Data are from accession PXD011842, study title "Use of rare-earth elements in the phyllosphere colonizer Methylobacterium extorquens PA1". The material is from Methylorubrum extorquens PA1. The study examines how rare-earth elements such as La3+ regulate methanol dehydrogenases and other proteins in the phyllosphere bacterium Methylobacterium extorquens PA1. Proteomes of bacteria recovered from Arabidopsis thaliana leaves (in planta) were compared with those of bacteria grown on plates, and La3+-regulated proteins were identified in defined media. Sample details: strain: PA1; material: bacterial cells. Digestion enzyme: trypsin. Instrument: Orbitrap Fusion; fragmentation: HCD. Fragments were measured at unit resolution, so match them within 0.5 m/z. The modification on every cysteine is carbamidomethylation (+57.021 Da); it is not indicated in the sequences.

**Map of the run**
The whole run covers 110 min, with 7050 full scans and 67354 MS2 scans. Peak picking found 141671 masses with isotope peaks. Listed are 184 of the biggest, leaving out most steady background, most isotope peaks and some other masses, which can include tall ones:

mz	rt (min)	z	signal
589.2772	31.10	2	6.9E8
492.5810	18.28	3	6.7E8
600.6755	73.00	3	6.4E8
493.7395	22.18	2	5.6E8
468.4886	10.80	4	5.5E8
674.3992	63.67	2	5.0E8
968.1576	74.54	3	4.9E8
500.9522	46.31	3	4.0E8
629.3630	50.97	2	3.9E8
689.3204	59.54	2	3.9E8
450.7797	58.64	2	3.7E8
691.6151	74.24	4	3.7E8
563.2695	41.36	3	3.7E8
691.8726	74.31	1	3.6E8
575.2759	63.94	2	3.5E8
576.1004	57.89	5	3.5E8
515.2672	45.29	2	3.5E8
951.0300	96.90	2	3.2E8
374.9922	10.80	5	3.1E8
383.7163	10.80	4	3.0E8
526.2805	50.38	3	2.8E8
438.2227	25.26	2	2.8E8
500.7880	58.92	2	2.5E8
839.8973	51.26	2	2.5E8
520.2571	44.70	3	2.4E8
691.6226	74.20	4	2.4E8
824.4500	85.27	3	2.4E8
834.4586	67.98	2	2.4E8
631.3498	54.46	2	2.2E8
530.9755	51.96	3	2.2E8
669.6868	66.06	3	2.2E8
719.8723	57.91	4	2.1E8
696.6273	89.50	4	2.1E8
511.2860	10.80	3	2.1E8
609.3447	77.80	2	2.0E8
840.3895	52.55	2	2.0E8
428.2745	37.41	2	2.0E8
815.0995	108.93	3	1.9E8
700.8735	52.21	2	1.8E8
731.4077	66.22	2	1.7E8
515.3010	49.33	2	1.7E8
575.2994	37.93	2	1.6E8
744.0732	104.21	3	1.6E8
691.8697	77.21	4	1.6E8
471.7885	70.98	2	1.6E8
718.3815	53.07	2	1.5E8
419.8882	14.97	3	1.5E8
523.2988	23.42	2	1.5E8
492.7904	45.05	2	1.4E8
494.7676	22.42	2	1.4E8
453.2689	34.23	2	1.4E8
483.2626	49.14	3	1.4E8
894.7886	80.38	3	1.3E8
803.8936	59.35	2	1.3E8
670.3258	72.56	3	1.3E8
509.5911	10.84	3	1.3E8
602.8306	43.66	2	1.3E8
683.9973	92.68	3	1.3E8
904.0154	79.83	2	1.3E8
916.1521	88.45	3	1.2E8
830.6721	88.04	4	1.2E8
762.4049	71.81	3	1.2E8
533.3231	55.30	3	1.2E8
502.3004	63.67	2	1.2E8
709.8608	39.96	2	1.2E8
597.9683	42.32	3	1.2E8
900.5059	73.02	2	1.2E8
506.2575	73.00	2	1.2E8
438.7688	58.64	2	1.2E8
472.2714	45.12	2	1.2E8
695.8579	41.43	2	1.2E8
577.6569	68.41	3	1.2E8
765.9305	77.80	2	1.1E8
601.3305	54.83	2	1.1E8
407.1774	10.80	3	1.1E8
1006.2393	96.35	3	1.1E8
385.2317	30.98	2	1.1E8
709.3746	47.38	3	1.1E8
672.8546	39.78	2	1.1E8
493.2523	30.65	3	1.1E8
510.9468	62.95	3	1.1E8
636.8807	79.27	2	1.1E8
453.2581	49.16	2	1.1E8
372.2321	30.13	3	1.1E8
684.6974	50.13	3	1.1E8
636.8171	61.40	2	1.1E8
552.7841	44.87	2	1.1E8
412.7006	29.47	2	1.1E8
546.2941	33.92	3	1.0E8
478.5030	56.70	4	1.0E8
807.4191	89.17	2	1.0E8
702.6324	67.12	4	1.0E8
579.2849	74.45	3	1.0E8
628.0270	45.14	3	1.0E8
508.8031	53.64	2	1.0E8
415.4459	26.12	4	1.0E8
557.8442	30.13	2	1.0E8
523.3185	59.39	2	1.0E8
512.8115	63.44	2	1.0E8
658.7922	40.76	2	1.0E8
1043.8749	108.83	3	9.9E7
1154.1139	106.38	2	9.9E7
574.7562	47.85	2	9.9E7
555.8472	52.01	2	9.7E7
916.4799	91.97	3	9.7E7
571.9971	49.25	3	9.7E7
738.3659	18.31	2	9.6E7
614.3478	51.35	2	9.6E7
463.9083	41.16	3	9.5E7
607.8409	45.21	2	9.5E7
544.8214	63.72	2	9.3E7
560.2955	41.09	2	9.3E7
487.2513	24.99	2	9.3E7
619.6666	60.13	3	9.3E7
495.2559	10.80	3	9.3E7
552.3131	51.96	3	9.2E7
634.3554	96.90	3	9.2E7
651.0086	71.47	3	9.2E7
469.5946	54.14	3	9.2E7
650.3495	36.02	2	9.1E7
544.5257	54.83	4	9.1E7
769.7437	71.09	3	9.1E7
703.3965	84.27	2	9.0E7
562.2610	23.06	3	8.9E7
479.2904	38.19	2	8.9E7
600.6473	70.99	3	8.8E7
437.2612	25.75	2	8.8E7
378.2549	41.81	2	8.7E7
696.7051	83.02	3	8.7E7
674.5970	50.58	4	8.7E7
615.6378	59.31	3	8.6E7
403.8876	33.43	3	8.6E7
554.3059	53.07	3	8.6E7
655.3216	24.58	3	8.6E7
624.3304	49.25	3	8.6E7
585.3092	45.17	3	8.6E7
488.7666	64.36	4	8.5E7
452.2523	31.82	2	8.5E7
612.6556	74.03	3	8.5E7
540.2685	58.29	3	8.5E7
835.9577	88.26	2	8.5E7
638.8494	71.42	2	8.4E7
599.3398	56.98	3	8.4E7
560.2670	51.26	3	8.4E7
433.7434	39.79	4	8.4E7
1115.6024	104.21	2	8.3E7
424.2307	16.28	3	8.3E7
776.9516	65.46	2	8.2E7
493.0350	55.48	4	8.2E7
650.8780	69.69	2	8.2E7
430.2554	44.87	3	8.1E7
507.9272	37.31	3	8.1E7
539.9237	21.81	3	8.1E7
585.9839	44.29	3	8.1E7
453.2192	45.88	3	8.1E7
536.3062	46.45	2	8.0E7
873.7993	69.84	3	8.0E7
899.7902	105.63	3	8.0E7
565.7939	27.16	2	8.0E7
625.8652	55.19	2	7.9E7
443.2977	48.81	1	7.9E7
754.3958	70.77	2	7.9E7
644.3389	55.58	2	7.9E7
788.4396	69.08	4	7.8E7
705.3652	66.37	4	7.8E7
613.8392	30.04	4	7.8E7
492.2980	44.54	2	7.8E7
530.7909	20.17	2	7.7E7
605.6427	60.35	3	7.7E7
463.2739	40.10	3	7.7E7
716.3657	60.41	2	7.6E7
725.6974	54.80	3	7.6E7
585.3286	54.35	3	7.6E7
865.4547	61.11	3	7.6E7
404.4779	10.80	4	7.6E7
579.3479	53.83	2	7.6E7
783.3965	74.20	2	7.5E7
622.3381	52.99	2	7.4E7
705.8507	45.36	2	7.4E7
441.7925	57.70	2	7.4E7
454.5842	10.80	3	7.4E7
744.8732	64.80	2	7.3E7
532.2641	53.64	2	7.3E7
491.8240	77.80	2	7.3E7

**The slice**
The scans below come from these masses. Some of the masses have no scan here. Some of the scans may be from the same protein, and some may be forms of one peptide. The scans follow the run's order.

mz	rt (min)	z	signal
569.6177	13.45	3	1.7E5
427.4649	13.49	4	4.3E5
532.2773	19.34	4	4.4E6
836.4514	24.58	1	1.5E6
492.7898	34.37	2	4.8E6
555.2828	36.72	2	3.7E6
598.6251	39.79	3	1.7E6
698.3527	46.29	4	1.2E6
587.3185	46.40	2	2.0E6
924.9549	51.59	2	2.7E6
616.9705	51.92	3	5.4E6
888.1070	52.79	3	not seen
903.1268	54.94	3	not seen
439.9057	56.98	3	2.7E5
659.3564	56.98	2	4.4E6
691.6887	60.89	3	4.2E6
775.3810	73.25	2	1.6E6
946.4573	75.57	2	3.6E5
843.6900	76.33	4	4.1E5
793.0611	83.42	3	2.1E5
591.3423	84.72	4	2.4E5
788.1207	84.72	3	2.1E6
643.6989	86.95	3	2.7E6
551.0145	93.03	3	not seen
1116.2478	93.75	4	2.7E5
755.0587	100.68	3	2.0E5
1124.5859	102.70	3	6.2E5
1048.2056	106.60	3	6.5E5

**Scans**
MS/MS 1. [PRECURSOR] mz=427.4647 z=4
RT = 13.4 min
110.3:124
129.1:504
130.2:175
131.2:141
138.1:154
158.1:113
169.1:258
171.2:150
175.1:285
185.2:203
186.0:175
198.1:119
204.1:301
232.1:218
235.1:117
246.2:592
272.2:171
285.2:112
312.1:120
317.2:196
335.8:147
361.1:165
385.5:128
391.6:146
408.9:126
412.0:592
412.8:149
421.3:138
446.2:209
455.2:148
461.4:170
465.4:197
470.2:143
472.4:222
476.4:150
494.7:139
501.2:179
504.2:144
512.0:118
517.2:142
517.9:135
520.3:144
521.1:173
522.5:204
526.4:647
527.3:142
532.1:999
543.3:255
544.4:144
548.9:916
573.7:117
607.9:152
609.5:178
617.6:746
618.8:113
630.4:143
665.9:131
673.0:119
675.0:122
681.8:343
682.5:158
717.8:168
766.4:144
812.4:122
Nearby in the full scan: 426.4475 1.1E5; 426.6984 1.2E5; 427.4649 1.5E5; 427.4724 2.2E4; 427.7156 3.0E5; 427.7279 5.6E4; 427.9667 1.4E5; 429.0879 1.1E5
Ranking:
* ICAEHGARPATPAEAR (0.99)
From: 3-keto-5-aminohexanoate cleavage protein (BK022_14080, A0A1S1P4Q5, Methylorubrum extorquens)
Peaks accounted for:
175.1 y1
246.2 y2
317.2 a3
412.0 y12^3+
446.2 y4
520.3 y10^2+
532.1 b10^2+ or y15^3+
543.3 y5
548.9 y11^2+
617.6 y12^2+
681.8 y13^2+
812.4 y8

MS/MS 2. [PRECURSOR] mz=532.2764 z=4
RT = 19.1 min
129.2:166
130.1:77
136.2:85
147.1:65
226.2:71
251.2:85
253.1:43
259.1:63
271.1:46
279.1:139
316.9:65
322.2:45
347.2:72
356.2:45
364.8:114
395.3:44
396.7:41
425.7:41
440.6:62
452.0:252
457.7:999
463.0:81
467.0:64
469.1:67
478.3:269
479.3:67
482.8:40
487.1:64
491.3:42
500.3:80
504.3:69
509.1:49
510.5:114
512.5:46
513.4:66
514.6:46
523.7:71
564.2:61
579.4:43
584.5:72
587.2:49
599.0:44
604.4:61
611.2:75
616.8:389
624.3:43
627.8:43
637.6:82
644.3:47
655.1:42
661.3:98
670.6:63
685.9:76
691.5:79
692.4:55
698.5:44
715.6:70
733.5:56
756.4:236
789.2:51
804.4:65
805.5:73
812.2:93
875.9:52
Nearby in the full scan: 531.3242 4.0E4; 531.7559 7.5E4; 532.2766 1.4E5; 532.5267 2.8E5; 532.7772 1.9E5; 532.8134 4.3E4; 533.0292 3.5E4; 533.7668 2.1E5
Ranking: unidentified

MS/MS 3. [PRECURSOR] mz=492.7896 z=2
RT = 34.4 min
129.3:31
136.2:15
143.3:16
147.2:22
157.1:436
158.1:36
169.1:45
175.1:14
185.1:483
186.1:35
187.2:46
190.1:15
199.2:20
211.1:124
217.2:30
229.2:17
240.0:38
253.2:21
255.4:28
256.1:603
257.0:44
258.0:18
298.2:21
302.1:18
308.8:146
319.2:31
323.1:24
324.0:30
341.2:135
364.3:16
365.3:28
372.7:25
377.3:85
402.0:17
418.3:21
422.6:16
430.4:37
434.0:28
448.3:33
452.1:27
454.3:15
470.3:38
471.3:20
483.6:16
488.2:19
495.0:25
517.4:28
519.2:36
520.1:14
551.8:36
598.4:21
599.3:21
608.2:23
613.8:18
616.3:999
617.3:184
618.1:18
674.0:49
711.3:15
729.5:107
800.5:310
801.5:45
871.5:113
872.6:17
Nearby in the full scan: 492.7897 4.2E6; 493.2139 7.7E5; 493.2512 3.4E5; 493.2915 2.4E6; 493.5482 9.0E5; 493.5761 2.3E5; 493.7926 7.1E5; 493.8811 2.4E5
Ranking:
* LAALPAATEK (0.99)
From: NADH-quinone oxidoreductase (KEC54_06145, A0AAX3WHX7, Methylorubrum extorquens)
Peaks accounted for:
147.2 y1
157.1 a2
185.1 b2
256.1 b3
308.8 y6^2+
341.2 a4
365.3 y7^2+
377.3 y3
598.4 y6-H2O
599.3 y6-NH3
616.3 y6
617.3 y6 isotope
729.5 y7
800.5 y8
801.5 y8 isotope
871.5 y9
872.6 y9 isotope

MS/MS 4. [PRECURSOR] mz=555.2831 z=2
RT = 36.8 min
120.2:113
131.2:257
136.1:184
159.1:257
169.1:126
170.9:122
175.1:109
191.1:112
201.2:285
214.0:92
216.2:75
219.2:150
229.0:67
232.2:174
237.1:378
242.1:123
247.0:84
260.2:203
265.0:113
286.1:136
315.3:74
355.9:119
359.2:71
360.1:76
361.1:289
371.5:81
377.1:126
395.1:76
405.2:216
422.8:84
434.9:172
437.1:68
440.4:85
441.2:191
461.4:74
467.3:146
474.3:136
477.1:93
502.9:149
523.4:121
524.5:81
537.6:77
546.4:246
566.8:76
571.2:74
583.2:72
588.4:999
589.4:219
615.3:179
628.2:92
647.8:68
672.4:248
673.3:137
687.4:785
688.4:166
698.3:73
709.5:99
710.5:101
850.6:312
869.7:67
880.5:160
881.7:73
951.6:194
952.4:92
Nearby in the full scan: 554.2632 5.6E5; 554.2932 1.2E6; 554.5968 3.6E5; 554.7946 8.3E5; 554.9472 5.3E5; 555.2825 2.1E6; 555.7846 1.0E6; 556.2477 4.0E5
Ranking:
* SATYVNLEGR (0.99)
From: NADH-quinone oxidoreductase (KEC54_06145, A0AAX3WHX7, Methylorubrum extorquens)
Peaks accounted for:
131.2 a2
136.1 Imm-Y
159.1 b2
175.1 y1
232.2 y2 or a3
260.2 b3
361.1 y3
405.2 b4-H2O
474.3 y4
546.4 precursor-H2O^2+
571.2 y5-NH3
588.4 y5
589.4 y5 isotope
687.4 y6
688.4 y6 isotope
850.6 y7
951.6 y8
952.4 y8 isotope

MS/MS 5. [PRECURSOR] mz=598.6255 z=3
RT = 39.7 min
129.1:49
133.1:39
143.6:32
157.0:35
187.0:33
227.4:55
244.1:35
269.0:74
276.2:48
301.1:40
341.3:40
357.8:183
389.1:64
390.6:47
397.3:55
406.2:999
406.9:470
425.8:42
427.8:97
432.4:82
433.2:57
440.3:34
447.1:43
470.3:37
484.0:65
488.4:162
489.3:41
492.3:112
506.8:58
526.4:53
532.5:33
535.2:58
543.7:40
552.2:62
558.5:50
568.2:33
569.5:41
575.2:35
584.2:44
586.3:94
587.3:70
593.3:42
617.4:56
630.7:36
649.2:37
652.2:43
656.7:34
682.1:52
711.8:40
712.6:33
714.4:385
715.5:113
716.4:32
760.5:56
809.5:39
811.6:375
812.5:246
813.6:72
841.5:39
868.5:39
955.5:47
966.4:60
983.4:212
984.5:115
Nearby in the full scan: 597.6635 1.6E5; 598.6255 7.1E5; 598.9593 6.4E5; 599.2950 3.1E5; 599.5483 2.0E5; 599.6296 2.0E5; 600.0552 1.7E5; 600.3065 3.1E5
Ranking:
* DCRPGPNGEPPEVLTR (0.99)
From: NADH-quinone oxidoreductase (KEC54_06145, A0AAX3WHX7, Methylorubrum extorquens)
Peaks accounted for:
357.8 y6^2+
406.2 y7^2+
427.8 b8^2+
432.4 b3
470.3 y4-H2O
488.4 y4
489.3 y4 isotope
492.3 b9^2+
568.2 b5-H2O
586.3 b5
617.4 y5
682.1 y13^2+
714.4 y6
715.5 y6 isotope
811.6 y7
812.5 y7 isotope
983.4 b9
984.5 b9 isotope

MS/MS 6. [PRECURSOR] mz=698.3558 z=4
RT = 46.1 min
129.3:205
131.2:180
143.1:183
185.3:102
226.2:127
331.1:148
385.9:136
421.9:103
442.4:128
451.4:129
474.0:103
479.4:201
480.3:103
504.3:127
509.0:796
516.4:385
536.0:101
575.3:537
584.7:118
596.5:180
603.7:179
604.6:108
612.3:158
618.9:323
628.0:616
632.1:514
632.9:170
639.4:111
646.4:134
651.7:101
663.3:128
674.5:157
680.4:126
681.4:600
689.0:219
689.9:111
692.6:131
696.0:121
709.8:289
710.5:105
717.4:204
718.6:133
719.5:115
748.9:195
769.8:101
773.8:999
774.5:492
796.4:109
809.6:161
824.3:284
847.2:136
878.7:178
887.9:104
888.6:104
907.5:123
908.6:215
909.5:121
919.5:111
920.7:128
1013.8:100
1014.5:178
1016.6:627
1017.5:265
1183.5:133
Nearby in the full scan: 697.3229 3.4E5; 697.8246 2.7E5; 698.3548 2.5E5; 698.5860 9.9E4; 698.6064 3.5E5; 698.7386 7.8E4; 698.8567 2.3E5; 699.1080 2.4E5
Ranking:
* KAMYAAHPHLAAVGQVEPSDAAATLDR (0.99)
From: NADH-quinone oxidoreductase (KEC54_06145, A0AAX3WHX7, Methylorubrum extorquens)
Peaks accounted for:
331.1 b3
504.3 y4
509.0 y10^2+
516.4 b15^3+
575.3 y5
596.5 b11^2+
632.1 b12^2+
646.4 y6
681.4 b13^2+
717.4 y7
773.8 b15^2+
887.9 b17^2+
919.5 y9
1016.6 y10
1017.5 y10 isotope

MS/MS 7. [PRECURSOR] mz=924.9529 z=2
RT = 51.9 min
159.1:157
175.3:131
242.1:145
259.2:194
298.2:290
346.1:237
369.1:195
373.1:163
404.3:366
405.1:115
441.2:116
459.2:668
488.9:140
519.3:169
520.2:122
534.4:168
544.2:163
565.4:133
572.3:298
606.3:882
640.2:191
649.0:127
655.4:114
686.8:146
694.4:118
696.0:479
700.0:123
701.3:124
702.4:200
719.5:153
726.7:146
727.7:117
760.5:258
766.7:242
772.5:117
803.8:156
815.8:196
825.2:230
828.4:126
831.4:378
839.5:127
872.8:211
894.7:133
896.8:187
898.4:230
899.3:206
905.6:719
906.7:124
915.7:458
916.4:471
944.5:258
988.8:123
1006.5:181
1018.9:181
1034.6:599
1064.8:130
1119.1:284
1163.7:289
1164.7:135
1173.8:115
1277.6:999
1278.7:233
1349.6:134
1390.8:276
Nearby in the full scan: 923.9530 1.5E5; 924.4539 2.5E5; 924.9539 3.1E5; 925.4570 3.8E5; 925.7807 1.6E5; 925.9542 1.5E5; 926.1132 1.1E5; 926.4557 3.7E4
Ranking:
* ISEEINEEWISDKTR (0.99)
From: NADH-quinone oxidoreductase (KEC54_06145, A0AAX3WHX7, Methylorubrum extorquens)
Peaks accounted for:
159.1 Imm-W
175.3 y1
259.2 y2-NH3
404.3 y3
405.1 y3 isotope
441.2 b4-H2O
459.2 b4
519.3 y4
544.2 a5
572.3 b5
606.3 y5
696.0 y11^2+
702.4 y6-NH3
719.5 y6
760.5 y12^2+
825.2 y13^2+
905.6 y7
906.7 y7 isotope
915.7 precursor-H2O^2+
944.5 b8
1034.6 y8
1163.7 y9
1164.7 y9 isotope
1277.6 y10
1278.7 y10 isotope
1390.8 y11

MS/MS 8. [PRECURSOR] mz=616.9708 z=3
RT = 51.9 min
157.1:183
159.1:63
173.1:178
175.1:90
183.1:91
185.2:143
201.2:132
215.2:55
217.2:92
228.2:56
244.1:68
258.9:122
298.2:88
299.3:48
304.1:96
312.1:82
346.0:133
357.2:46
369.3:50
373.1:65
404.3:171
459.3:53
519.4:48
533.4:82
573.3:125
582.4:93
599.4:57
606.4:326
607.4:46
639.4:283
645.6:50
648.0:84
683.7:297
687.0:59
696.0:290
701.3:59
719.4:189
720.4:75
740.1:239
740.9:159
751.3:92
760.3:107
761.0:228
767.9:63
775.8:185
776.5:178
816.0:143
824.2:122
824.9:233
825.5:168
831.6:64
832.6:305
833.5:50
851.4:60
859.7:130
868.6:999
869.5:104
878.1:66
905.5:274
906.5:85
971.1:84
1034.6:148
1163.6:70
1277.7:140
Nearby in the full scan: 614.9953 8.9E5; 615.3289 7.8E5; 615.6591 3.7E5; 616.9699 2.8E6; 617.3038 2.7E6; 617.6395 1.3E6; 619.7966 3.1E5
The same neutral mass as scan 7, at another charge and at about the same time. The peaks in common include scan 7's y6, y7, y8, y9, y10, y11^2+, y12^2+ and y13^2+.
Ranking:
* ISEEINEEWISDKTR (0.99)
From: NADH-quinone oxidoreductase (KEC54_06145, A0AAX3WHX7, Methylorubrum extorquens)
Peaks accounted for:
157.1 y1-H2O
159.1 Imm-W
173.1 a2
175.1 y1
183.1 b2-H2O
201.2 b2
312.1 b3-H2O
404.3 y3
459.3 b4
519.4 y4
573.3 y9-H2O^2+ or y14-H2O^3+
582.4 y9^2+
606.4 y5
607.4 y5 isotope
639.4 y10^2+
687.0 y11-H2O^2+
696.0 y11^2+
719.4 y6
720.4 y6 isotope
760.3 y12^2+
816.0 y13-H2O^2+
824.9 y13^2+
859.7 y14-H2O^2+
868.6 y14^2+
905.5 y7
906.5 y7 isotope
1034.6 y8
1163.6 y9
1277.7 y10

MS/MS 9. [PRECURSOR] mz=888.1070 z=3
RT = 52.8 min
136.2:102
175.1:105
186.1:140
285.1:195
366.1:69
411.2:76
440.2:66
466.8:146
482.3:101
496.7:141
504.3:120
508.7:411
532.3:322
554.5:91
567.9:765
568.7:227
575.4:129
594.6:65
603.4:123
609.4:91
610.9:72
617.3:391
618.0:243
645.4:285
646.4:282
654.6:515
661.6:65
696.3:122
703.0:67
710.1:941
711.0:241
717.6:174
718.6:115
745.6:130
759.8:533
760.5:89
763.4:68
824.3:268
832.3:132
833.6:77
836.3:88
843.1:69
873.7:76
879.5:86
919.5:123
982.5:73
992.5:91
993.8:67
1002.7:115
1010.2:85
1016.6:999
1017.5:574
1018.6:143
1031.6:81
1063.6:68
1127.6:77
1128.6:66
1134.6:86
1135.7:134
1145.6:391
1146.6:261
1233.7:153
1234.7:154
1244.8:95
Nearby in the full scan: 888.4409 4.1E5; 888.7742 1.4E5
Compared with scan 6, the neutral mass is about 128.09 Da lighter. Recurring here: that scan's y4, y5, y9, y10 and y10^2+. Moved by the same mass, divided by the ion's charge: that scan's b11^2+ to 532.3 (b10^2+ here), b12^2+ to 567.9 (b11^2+ here), b13^2+ to 617.3 (b12^2+ here), b15^2+ to 710.1 (b14^2+ here), b17^2+ to 824.3 (b16^2+ here).
Ranking:
* AMYAAHPHLAAVGQVEPSDAAATLDR (0.99)
From: NADH-quinone oxidoreductase (KEC54_06145, A0AAX3WHX7, Methylorubrum extorquens)
Peaks accounted for:
136.2 Imm-Y
175.1 y1 or a2
366.1 b3
440.2 b8^2+
504.3 y4
508.7 y10^2+
532.3 b10^2+
567.9 b11^2+
575.4 y5
617.3 b12^2+
645.4 b6
710.1 b14^2+
759.8 b15^2+
824.3 b16^2+
836.3 y17^2+
879.5 b8
919.5 y9
992.5 b9
1016.6 y10
1017.5 y10 isotope
1063.6 b10
1127.6 y11-H2O
1134.6 b11
1145.6 y11
1146.6 y11 isotope
1233.7 b12
1244.8 b25^2+ or y12

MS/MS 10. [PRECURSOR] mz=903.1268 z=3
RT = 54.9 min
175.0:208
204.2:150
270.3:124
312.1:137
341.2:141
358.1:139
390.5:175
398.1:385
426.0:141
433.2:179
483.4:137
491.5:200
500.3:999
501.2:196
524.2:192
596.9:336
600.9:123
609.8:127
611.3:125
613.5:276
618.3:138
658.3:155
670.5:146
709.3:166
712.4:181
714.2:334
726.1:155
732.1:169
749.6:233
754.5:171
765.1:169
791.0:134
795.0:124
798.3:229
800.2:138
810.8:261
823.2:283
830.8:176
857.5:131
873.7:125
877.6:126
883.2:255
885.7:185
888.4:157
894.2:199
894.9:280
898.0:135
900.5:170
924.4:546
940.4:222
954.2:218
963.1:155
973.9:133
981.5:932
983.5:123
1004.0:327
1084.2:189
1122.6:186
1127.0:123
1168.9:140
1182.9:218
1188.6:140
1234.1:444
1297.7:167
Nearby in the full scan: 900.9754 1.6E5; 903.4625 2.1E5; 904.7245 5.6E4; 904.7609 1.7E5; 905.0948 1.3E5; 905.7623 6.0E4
Ranking:
* RLQPTTTANQADEATQGPDVLPLDR (0.99)
From: MarR family transcriptional regulator (KEC54_00450, A0AAX3WFF3, Methylorubrum extorquens)
Peaks accounted for:
175.0 y1
270.3 b2
398.1 b3
500.3 y4
501.2 y4 isotope
613.5 y5
712.4 y6
714.2 b13^2+
749.6 b14^2+
798.3 b7
800.2 b15^2+
924.4 y8
981.5 y9
983.5 b9
1297.7 b12

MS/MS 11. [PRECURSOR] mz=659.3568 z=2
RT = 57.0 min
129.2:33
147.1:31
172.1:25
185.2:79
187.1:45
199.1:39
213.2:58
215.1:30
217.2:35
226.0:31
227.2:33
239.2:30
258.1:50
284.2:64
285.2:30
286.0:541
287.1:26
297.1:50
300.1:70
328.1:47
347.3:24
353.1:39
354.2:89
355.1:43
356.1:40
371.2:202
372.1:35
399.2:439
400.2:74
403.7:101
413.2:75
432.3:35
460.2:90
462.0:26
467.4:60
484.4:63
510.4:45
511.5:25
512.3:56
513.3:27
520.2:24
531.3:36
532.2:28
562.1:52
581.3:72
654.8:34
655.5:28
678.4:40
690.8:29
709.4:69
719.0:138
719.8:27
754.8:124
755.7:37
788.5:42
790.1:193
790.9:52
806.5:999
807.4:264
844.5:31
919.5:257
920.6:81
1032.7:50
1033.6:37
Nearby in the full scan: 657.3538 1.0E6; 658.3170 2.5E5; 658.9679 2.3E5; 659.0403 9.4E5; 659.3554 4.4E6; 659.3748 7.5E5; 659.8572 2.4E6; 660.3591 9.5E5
Ranking:
* ADVILPGAAYAEK (0.99)
From: NADH-quinone oxidoreductase (KEC54_06145, A0AAX3WHX7, Methylorubrum extorquens)
Peaks accounted for:
129.2 y1-H2O
147.1 y1
187.1 b2
286.0 b3
347.3 y3
371.2 a4
399.2 b4
400.2 b4 isotope
403.7 y8^2+
460.2 y9^2+
484.4 a5
510.4 y4
512.3 b5
581.3 y5
709.4 y7
806.5 y8
807.4 y8 isotope
919.5 y9
920.6 y9 isotope
1032.7 y10
1033.6 y10 isotope

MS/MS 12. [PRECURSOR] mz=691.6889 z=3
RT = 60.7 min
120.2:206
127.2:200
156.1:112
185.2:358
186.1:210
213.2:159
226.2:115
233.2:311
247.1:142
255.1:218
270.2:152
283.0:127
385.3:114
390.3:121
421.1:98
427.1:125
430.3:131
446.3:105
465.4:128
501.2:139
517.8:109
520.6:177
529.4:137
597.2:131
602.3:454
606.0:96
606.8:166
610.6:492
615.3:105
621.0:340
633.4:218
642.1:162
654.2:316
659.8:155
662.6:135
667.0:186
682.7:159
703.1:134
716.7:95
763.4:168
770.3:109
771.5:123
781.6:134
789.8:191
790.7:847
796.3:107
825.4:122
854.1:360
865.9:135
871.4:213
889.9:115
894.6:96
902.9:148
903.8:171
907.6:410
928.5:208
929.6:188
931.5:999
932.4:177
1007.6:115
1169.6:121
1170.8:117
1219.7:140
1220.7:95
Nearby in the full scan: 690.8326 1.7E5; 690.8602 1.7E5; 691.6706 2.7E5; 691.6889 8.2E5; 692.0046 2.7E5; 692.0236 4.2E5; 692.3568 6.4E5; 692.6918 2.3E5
Ranking:
* VIGPGAFVIYQGTHGDAGASR (0.99)
From: NADH-quinone oxidoreductase (KEC54_06145, A0AAX3WHX7, Methylorubrum extorquens)
Peaks accounted for:
120.2 Imm-F
185.2 a2
213.2 b2
270.2 b3
390.3 y4
602.3 b12^2+ or y18^3+
610.6 y12^2+
615.3 y7-H2O or y19-H2O^3+
621.0 y19^3+
633.4 y7
667.0 y13^2+
716.7 y14^2+
770.3 y8
789.8 y15^2+
825.4 y16^2+
854.1 y17^2+
871.4 y9
902.9 y18^2+
928.5 y10
1219.7 y12
1220.7 y12 isotope

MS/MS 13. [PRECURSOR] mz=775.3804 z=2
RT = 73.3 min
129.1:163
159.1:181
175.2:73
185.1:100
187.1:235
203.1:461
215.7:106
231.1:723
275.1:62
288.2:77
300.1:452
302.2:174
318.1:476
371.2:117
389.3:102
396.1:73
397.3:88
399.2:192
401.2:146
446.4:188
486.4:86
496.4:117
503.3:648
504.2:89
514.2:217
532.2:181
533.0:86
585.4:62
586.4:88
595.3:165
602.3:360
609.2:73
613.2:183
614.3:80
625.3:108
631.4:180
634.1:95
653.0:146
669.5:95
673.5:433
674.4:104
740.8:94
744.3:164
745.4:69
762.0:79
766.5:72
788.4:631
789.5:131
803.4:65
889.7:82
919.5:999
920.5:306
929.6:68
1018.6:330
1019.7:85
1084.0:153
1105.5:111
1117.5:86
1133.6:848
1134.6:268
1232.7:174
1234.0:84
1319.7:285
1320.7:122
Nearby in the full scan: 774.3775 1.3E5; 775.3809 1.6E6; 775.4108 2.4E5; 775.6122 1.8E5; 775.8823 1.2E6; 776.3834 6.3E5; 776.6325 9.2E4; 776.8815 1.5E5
Ranking:
* TESVDVMDAVGSAIR (0.99)
From: NADH-quinone oxidoreductase (KEC54_06145, A0AAX3WHX7, Methylorubrum extorquens)
Peaks accounted for:
175.2 y1
203.1 a2
231.1 b2
288.2 y2
300.1 b3-H2O
318.1 b3
399.2 b4-H2O
446.4 y4
486.4 y5-NH3
503.3 y5
504.2 y5 isotope
514.2 b5-H2O
532.2 b5
585.4 y6-NH3
602.3 y6
613.2 b6-H2O
614.3 b6-H2O isotope
631.4 b6
673.5 y7
674.4 y7 isotope
744.3 b7-H2O
745.4 b7-H2O isotope
766.5 precursor-H2O^2+
788.4 y8
789.5 y8 isotope
919.5 y9
920.5 y9 isotope
1018.6 y10
1019.7 y10 isotope
1133.6 y11
1134.6 y11 isotope
1232.7 y12
1319.7 y13
1320.7 y13 isotope

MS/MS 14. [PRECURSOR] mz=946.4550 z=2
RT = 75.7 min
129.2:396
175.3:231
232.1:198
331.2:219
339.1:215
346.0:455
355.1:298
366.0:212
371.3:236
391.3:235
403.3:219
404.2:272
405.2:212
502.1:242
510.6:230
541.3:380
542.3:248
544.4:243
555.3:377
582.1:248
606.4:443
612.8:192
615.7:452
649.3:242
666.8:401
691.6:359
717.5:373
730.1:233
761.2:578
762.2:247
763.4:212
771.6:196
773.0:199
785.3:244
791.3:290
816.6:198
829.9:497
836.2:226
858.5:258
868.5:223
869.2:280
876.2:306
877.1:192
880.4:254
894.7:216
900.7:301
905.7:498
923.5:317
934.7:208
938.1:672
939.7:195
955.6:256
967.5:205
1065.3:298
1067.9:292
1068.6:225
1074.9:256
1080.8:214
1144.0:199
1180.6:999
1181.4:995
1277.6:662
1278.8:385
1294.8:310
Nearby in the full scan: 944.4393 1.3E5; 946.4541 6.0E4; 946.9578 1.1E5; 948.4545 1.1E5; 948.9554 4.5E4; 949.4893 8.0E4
Against scan 7, the neutral mass is about 43.00 Da heavier. Shared peaks include scan 7's y1, y3, y5, y7 and y10. Moved by the same mass: scan 7's b4 to 502.1.
Ranking:
* [Carbamyl]-ISEEINEEWISDKTR (0.80)
From: NADH-quinone oxidoreductase (KEC54_06145, A0AAX3WHX7, Methylorubrum extorquens), if the peptide is right
Peaks accounted for:
129.2 a1
175.3 y1
355.1 b3-H2O
404.2 y3
502.1 b4
606.4 y5
858.5 b7
868.5 y14^2+
905.7 y7
1277.6 y10

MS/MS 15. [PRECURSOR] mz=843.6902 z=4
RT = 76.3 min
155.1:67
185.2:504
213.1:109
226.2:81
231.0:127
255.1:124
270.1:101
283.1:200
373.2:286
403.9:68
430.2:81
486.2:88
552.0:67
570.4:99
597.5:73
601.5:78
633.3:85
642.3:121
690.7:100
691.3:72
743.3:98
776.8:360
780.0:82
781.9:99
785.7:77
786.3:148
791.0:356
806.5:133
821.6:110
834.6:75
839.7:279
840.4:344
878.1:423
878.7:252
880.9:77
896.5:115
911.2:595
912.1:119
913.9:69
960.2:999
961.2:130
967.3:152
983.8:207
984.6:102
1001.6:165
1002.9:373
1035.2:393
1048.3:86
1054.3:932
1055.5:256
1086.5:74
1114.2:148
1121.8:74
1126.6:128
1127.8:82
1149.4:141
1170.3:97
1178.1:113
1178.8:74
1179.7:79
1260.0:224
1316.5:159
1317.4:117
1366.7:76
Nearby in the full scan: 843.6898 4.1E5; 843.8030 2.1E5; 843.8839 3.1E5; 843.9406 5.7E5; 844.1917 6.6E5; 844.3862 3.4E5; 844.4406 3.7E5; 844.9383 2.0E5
Compared with scan 12, the neutral mass is about 1298.69 Da heavier. Recurring here: scan 12's b2 and b3. Moved by the same mass, divided by the ion's charge: scan 12's y12^2+ to 1260.0 (y25^2+ here), y13^2+ to 1316.5 (y26^2+ here), y19^3+ to 1054.3 (y32^3+ here).
Ranking:
* VIGPGAFVIYQGTHGDAGASRADVILPGAAYAEK (0.90)
From: NADH-quinone oxidoreductase (KEC54_06145, A0AAX3WHX7, Methylorubrum extorquens)
Peaks accounted for:
185.2 a2
213.1 b2
270.1 b3
403.9 y8^2+
642.3 b7
690.7 y21^3+
691.3 y7-H2O
743.3 y23^3+
785.7 y24^3+
806.5 y8
840.4 y25^3+
878.1 y26^3+
880.9 y18^2+
911.2 y27^3+
960.2 y28^3+
983.8 y29^3+
1002.9 y30^3+
1035.2 y21^2+ or y31^3+
1054.3 y32^3+
1114.2 y23^2+
1178.1 y24^2+
1260.0 y25^2+
1316.5 y26^2+

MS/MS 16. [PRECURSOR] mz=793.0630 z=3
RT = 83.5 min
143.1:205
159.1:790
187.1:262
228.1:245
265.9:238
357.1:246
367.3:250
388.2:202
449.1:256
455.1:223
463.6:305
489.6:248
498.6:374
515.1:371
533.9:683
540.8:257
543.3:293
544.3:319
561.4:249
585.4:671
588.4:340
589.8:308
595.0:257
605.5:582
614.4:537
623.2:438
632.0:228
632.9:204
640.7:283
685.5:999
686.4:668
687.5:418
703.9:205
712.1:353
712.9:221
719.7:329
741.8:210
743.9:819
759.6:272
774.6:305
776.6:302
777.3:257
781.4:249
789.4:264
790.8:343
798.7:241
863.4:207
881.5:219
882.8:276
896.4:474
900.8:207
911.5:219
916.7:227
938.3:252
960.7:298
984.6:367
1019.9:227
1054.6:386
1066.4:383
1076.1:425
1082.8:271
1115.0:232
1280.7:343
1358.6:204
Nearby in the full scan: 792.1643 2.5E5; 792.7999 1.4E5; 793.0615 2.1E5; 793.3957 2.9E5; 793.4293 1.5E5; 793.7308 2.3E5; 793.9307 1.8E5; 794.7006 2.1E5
Ranking:
* HAAEQEDDVAVDLWIPSLSGPK (0.90)
From: Uncharacterized protein (TK0001_0799, A0A2N9AJ85, Methylorubrum extorquens)
Peaks accounted for:
159.1 Imm-W
388.2 y4
498.6 b9^2+
533.9 b10^2+
588.4 y6
632.0 b12-H2O^2+
640.7 b12^2+
685.5 y7
741.8 y14^2+
781.4 b7 or b14-H2O^2+
790.8 b14^2+
798.7 y8
896.4 b8
984.6 y9
1066.4 b10
1280.7 b12

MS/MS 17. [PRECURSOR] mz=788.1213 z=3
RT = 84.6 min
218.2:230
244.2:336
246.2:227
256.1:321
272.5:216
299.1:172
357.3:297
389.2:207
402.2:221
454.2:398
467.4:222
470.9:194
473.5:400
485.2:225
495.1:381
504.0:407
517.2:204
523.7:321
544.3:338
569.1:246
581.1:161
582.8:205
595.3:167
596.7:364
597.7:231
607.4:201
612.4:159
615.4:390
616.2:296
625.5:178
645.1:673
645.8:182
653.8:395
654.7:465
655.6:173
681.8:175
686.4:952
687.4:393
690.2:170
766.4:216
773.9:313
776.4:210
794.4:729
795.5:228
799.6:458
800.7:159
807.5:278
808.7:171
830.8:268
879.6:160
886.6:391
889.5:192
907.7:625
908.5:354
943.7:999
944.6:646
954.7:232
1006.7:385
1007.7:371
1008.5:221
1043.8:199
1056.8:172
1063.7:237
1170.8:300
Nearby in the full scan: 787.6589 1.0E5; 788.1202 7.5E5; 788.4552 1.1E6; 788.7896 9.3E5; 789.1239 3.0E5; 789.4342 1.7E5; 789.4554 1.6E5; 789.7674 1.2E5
Ranking:
* QAERPLVIVGEGGLGSLAAAAALAK (0.99)
From: NADH-quinone oxidoreductase (KEC54_06145, A0AAX3WHX7, Methylorubrum extorquens)
Peaks accounted for:
218.2 y2
402.2 y4
473.5 y5
485.2 b4
504.0 b9^2+
544.3 y6
615.4 y7
625.5 b12^2+
653.8 b13^2+
686.4 y8
687.4 y8 isotope
794.4 b7
795.5 b7 isotope
799.6 y9
800.7 y9 isotope
879.6 a8
886.6 y10
907.7 b8
908.5 b8 isotope
943.7 y11
944.6 y11 isotope
1006.7 b9
1056.8 y12
1063.7 b10
1170.8 y14

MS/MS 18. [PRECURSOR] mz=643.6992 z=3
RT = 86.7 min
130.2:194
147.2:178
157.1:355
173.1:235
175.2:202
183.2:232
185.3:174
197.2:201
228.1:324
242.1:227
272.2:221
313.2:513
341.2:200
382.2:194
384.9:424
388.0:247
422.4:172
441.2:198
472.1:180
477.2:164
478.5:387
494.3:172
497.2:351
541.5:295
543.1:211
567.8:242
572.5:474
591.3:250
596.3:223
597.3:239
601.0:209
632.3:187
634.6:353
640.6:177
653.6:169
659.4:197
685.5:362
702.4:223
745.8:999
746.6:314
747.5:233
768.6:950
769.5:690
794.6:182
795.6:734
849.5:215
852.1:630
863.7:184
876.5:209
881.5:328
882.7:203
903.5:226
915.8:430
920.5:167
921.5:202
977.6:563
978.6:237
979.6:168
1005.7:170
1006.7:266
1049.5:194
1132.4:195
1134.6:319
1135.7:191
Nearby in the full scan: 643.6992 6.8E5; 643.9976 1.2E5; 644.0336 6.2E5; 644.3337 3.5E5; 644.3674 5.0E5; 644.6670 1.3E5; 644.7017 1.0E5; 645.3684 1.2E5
Ranking:
* RVGALVGDLAGAEEIFALK (0.99)
From: NADH-quinone oxidoreductase (KEC54_06145, A0AAX3WHX7, Methylorubrum extorquens)
Peaks accounted for:
130.2 y1-NH3
147.2 y1
157.1 b3^2+
228.1 a2
313.2 b3
384.9 b8^2+
441.2 b9^2+
477.2 b10^2+
478.5 y4
497.2 b5
591.3 y5
596.3 b6 or b13-H2O^2+
653.6 b7
702.4 y6-H2O
768.6 b8
849.5 y7
881.5 b9
882.7 b9 isotope
903.5 y8-NH3
920.5 y8
977.6 y9
978.6 y9 isotope

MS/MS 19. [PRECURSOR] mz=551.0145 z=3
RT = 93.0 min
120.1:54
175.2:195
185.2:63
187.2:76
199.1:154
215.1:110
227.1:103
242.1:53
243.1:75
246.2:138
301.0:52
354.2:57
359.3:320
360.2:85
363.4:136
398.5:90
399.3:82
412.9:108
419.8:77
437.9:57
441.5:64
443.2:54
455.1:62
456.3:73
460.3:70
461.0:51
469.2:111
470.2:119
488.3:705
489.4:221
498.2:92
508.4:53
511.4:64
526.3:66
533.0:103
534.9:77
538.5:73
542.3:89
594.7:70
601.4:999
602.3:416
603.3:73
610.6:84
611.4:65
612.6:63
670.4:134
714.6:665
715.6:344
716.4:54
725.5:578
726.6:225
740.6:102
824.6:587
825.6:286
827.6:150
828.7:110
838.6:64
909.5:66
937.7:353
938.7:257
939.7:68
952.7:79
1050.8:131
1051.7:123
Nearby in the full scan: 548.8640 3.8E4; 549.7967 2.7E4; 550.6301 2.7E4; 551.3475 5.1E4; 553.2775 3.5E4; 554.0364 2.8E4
Ranking:
* LRQLVDVLLLEIAR (0.99)
From: Uncharacterized protein (TK0001_0799, A0A2N9AJ85, Methylorubrum extorquens)
Peaks accounted for:
175.2 y1
246.2 y2
359.3 y3
360.2 y3 isotope
363.4 b6^2+
412.9 b7^2+
469.2 b8^2+
488.3 y4
489.4 y4 isotope
511.4 b4
601.4 y5
602.3 y5 isotope
714.6 y6
715.6 y6 isotope
725.5 b6
726.6 b6 isotope
824.6 b7
825.6 b7 isotope
827.6 y7
937.7 b8
938.7 b8 isotope
1050.8 b9

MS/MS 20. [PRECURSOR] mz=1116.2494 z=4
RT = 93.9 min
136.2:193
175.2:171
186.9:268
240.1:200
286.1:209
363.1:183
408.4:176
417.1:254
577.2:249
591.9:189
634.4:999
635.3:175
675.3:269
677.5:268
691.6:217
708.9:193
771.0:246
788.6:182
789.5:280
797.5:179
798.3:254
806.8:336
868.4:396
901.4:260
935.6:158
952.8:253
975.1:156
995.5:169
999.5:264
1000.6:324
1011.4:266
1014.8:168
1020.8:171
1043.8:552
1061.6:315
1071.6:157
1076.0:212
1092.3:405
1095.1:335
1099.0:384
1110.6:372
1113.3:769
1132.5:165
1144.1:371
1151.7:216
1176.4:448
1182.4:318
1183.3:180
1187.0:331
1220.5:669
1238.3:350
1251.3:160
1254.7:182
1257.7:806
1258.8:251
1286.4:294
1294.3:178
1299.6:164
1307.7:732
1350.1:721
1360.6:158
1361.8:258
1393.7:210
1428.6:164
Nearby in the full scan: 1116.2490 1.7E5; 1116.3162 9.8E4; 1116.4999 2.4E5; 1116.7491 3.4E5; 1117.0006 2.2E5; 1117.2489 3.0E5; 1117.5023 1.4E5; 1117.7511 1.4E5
Ranking:
* EGVMEFLLINHPLDCPICDQGGHCDLQDQAMAYGVDSTR (0.90)
From: NADH-quinone oxidoreductase (KEC54_06145, A0AAX3WHX7, Methylorubrum extorquens)
Peaks accounted for:
136.2 Imm-Y
175.2 y1
186.9 b2
286.1 b3
363.1 y3
417.1 b4
577.2 y5
634.4 y6
635.3 y6 isotope
675.3 b6-H2O
788.6 b7-H2O
797.5 y7
868.4 y8
901.4 b8-H2O
999.5 y9
1220.5 b21^2+
1257.7 y33^3+

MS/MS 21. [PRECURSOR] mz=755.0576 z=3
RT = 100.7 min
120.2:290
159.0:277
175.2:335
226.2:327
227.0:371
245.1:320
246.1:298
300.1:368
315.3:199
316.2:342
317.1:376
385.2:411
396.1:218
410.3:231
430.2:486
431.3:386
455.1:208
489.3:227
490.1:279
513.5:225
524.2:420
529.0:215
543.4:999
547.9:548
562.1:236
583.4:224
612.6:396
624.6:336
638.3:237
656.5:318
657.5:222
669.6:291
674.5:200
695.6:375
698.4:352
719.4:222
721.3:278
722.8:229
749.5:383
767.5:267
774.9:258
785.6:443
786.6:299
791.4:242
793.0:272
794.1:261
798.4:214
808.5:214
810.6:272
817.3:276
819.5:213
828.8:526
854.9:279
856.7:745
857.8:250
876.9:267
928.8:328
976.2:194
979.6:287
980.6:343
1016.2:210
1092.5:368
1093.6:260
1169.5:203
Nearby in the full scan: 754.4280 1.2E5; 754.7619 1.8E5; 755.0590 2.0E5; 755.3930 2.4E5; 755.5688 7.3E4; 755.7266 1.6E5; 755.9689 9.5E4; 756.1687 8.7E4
Ranking:
* ELEHAAAADAIDEAAELIIAAR (0.99)
From: Uncharacterized protein (TK0001_0799, A0A2N9AJ85, Methylorubrum extorquens)
Peaks accounted for:
175.2 y1
317.1 y3
430.2 y4
455.1 b9^2+
529.0 y10^2+
543.4 y5
656.5 y6
674.5 y20^3+
749.5 precursor-H2O^3+
767.5 y7-H2O
785.6 y7
856.7 y8
857.8 y8 isotope
979.6 b10
1092.5 b11
1093.6 b11 isotope

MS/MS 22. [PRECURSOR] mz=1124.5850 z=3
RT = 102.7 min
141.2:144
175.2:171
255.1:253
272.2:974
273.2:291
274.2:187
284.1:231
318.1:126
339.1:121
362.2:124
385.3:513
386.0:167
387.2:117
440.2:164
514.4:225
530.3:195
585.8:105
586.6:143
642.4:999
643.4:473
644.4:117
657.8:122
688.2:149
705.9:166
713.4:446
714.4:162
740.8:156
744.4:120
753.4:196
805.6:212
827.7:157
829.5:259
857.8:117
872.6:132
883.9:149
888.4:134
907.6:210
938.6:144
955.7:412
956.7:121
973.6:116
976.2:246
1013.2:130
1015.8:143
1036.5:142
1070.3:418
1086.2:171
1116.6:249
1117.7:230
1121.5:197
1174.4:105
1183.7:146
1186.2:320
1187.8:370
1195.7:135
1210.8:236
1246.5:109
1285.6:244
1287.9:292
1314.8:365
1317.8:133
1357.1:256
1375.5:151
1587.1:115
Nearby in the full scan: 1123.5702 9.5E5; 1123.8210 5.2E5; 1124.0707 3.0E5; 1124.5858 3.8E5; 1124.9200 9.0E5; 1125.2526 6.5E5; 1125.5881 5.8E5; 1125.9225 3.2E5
Ranking:
* TKILIDGTEVDVPADYTLLQACEIAGAEIPR (0.90)
From: NADH-quinone oxidoreductase (KEC54_06145, A0AAX3WHX7, Methylorubrum extorquens)
Peaks accounted for:
175.2 y1
255.1 y2-NH3
272.2 y2
385.3 y3
514.4 y4
642.4 y6
643.4 y6 isotope
657.8 y12^2+
713.4 y7
714.4 y7 isotope
907.6 b17-H2O^2+
938.6 y9-NH3
955.7 y9
956.7 y9 isotope
1314.8 y12

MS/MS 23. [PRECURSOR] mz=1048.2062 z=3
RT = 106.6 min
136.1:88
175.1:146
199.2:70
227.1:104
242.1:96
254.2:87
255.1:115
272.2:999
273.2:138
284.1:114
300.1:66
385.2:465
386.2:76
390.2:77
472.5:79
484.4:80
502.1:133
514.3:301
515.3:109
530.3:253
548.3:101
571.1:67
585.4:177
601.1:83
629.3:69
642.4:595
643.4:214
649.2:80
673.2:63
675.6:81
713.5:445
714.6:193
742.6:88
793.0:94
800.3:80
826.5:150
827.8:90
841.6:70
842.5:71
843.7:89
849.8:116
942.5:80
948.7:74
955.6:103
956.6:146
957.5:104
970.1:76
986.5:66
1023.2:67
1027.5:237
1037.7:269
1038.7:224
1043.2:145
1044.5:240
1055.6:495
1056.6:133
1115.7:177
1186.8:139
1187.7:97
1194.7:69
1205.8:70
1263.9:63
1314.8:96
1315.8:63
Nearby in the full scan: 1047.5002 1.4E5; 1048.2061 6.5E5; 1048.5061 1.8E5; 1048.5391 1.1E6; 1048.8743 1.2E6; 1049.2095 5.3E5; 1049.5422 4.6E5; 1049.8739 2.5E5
Against scan 22, the neutral mass is about 229.14 Da lighter. Shared peaks include that scan's y1, y2, y3, y4, y6, y7, y9 and y12.
Ranking:
* ILIDGTEVDVPADYTLLQACEIAGAEIPR (0.99)
From: NADH-quinone oxidoreductase (KEC54_06145, A0AAX3WHX7, Methylorubrum extorquens)
Peaks accounted for:
136.1 Imm-Y
175.1 y1
199.2 a2
227.1 b2
254.2 y2-H2O
255.1 y2-NH3
272.2 y2
385.2 y3
386.2 y3 isotope
484.4 a5
514.3 y4
515.3 y4 isotope
585.4 y5 or a6
642.4 y6
643.4 y6 isotope
713.5 y7
714.6 y7 isotope
742.6 b14-H2O^2+ or b7
793.0 b15-H2O^2+
826.5 y8
841.6 b8
955.6 y9
956.6 b9
957.5 b9 isotope
970.1 b18-H2O^2+
1044.5 y19^2+
1055.6 b10
1056.6 b10 isotope
1115.7 y10
1205.8 b12-H2O
1314.8 y12
1315.8 y12 isotope

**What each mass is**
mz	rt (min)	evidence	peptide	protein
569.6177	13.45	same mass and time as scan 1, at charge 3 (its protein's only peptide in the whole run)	ICAEHGARPATPAEAR	3-keto-5-aminohexanoate cleavage protein (A0A1S1P4Q5) (rests on one peptide)
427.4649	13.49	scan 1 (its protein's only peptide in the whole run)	ICAEHGARPATPAEAR	3-keto-5-aminohexanoate cleavage protein (A0A1S1P4Q5) (rests on one peptide)
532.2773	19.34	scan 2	unassigned	-
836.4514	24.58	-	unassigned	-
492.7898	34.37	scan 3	LAALPAATEK	NADH-quinone oxidoreductase (A0AAX3WHX7)
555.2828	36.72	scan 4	SATYVNLEGR	NADH-quinone oxidoreductase (A0AAX3WHX7)
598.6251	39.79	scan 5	DCRPGPNGEPPEVLTR	NADH-quinone oxidoreductase (A0AAX3WHX7)
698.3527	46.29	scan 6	KAMYAAHPHLAAVGQVEPSDAAATLDR	NADH-quinone oxidoreductase (A0AAX3WHX7)
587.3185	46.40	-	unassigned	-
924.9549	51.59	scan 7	ISEEINEEWISDKTR	NADH-quinone oxidoreductase (A0AAX3WHX7)
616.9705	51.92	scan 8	ISEEINEEWISDKTR	NADH-quinone oxidoreductase (A0AAX3WHX7)
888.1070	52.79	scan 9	AMYAAHPHLAAVGQVEPSDAAATLDR	NADH-quinone oxidoreductase (A0AAX3WHX7)
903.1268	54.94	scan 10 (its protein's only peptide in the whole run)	RLQPTTTANQADEATQGPDVLPLDR	MarR family transcriptional regulator (A0AAX3WFF3) (rests on one peptide)
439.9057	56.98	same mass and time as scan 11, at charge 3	ADVILPGAAYAEK	NADH-quinone oxidoreductase (A0AAX3WHX7)
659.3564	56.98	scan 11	ADVILPGAAYAEK	NADH-quinone oxidoreductase (A0AAX3WHX7)
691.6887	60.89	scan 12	VIGPGAFVIYQGTHGDAGASR	NADH-quinone oxidoreductase (A0AAX3WHX7)
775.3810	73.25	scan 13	TESVDVMDAVGSAIR	NADH-quinone oxidoreductase (A0AAX3WHX7)
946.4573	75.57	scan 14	[Carbamyl]-ISEEINEEWISDKTR (uncertain)	NADH-quinone oxidoreductase (A0AAX3WHX7), if the peptide is right
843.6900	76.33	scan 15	VIGPGAFVIYQGTHGDAGASRADVILPGAAYAEK	NADH-quinone oxidoreductase (A0AAX3WHX7)
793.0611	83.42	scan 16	HAAEQEDDVAVDLWIPSLSGPK	Uncharacterized protein (A0A2N9AJ85)
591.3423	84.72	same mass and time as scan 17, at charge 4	QAERPLVIVGEGGLGSLAAAAALAK	NADH-quinone oxidoreductase (A0AAX3WHX7)
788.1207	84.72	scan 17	QAERPLVIVGEGGLGSLAAAAALAK	NADH-quinone oxidoreductase (A0AAX3WHX7)
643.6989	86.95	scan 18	RVGALVGDLAGAEEIFALK	NADH-quinone oxidoreductase (A0AAX3WHX7)
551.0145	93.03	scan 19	LRQLVDVLLLEIAR	Uncharacterized protein (A0A2N9AJ85)
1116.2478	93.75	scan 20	EGVMEFLLINHPLDCPICDQGGHCDLQDQAMAYGVDSTR	NADH-quinone oxidoreductase (A0AAX3WHX7)
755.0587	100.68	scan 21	ELEHAAAADAIDEAAELIIAAR	Uncharacterized protein (A0A2N9AJ85)
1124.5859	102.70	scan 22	TKILIDGTEVDVPADYTLLQACEIAGAEIPR	NADH-quinone oxidoreductase (A0AAX3WHX7)
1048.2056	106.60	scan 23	ILIDGTEVDVPADYTLLQACEIAGAEIPR	NADH-quinone oxidoreductase (A0AAX3WHX7)

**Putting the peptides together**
- Scans 3, 4, 5, 6, 7, 8, 9, 11, 12, 13, 15, 17, 18, 20, 22 and 23: 15 peptides of NADH-quinone oxidoreductase (KEC54_06145, A0AAX3WHX7, Methylorubrum extorquens). These scans cover residues 2-32, 68-83, 92-130, 226-240, 255-269, 314-332, 445-469, 528-571 and 613-649 of its 688 residues. Scan 14 may belong here too.
- Scans 16, 19 and 21: 3 peptides of Uncharacterized protein (TK0001_0799, A0A2N9AJ85, Methylorubrum extorquens). These scans cover residues 63-84, 123-144 and 155-168 of its 182 residues.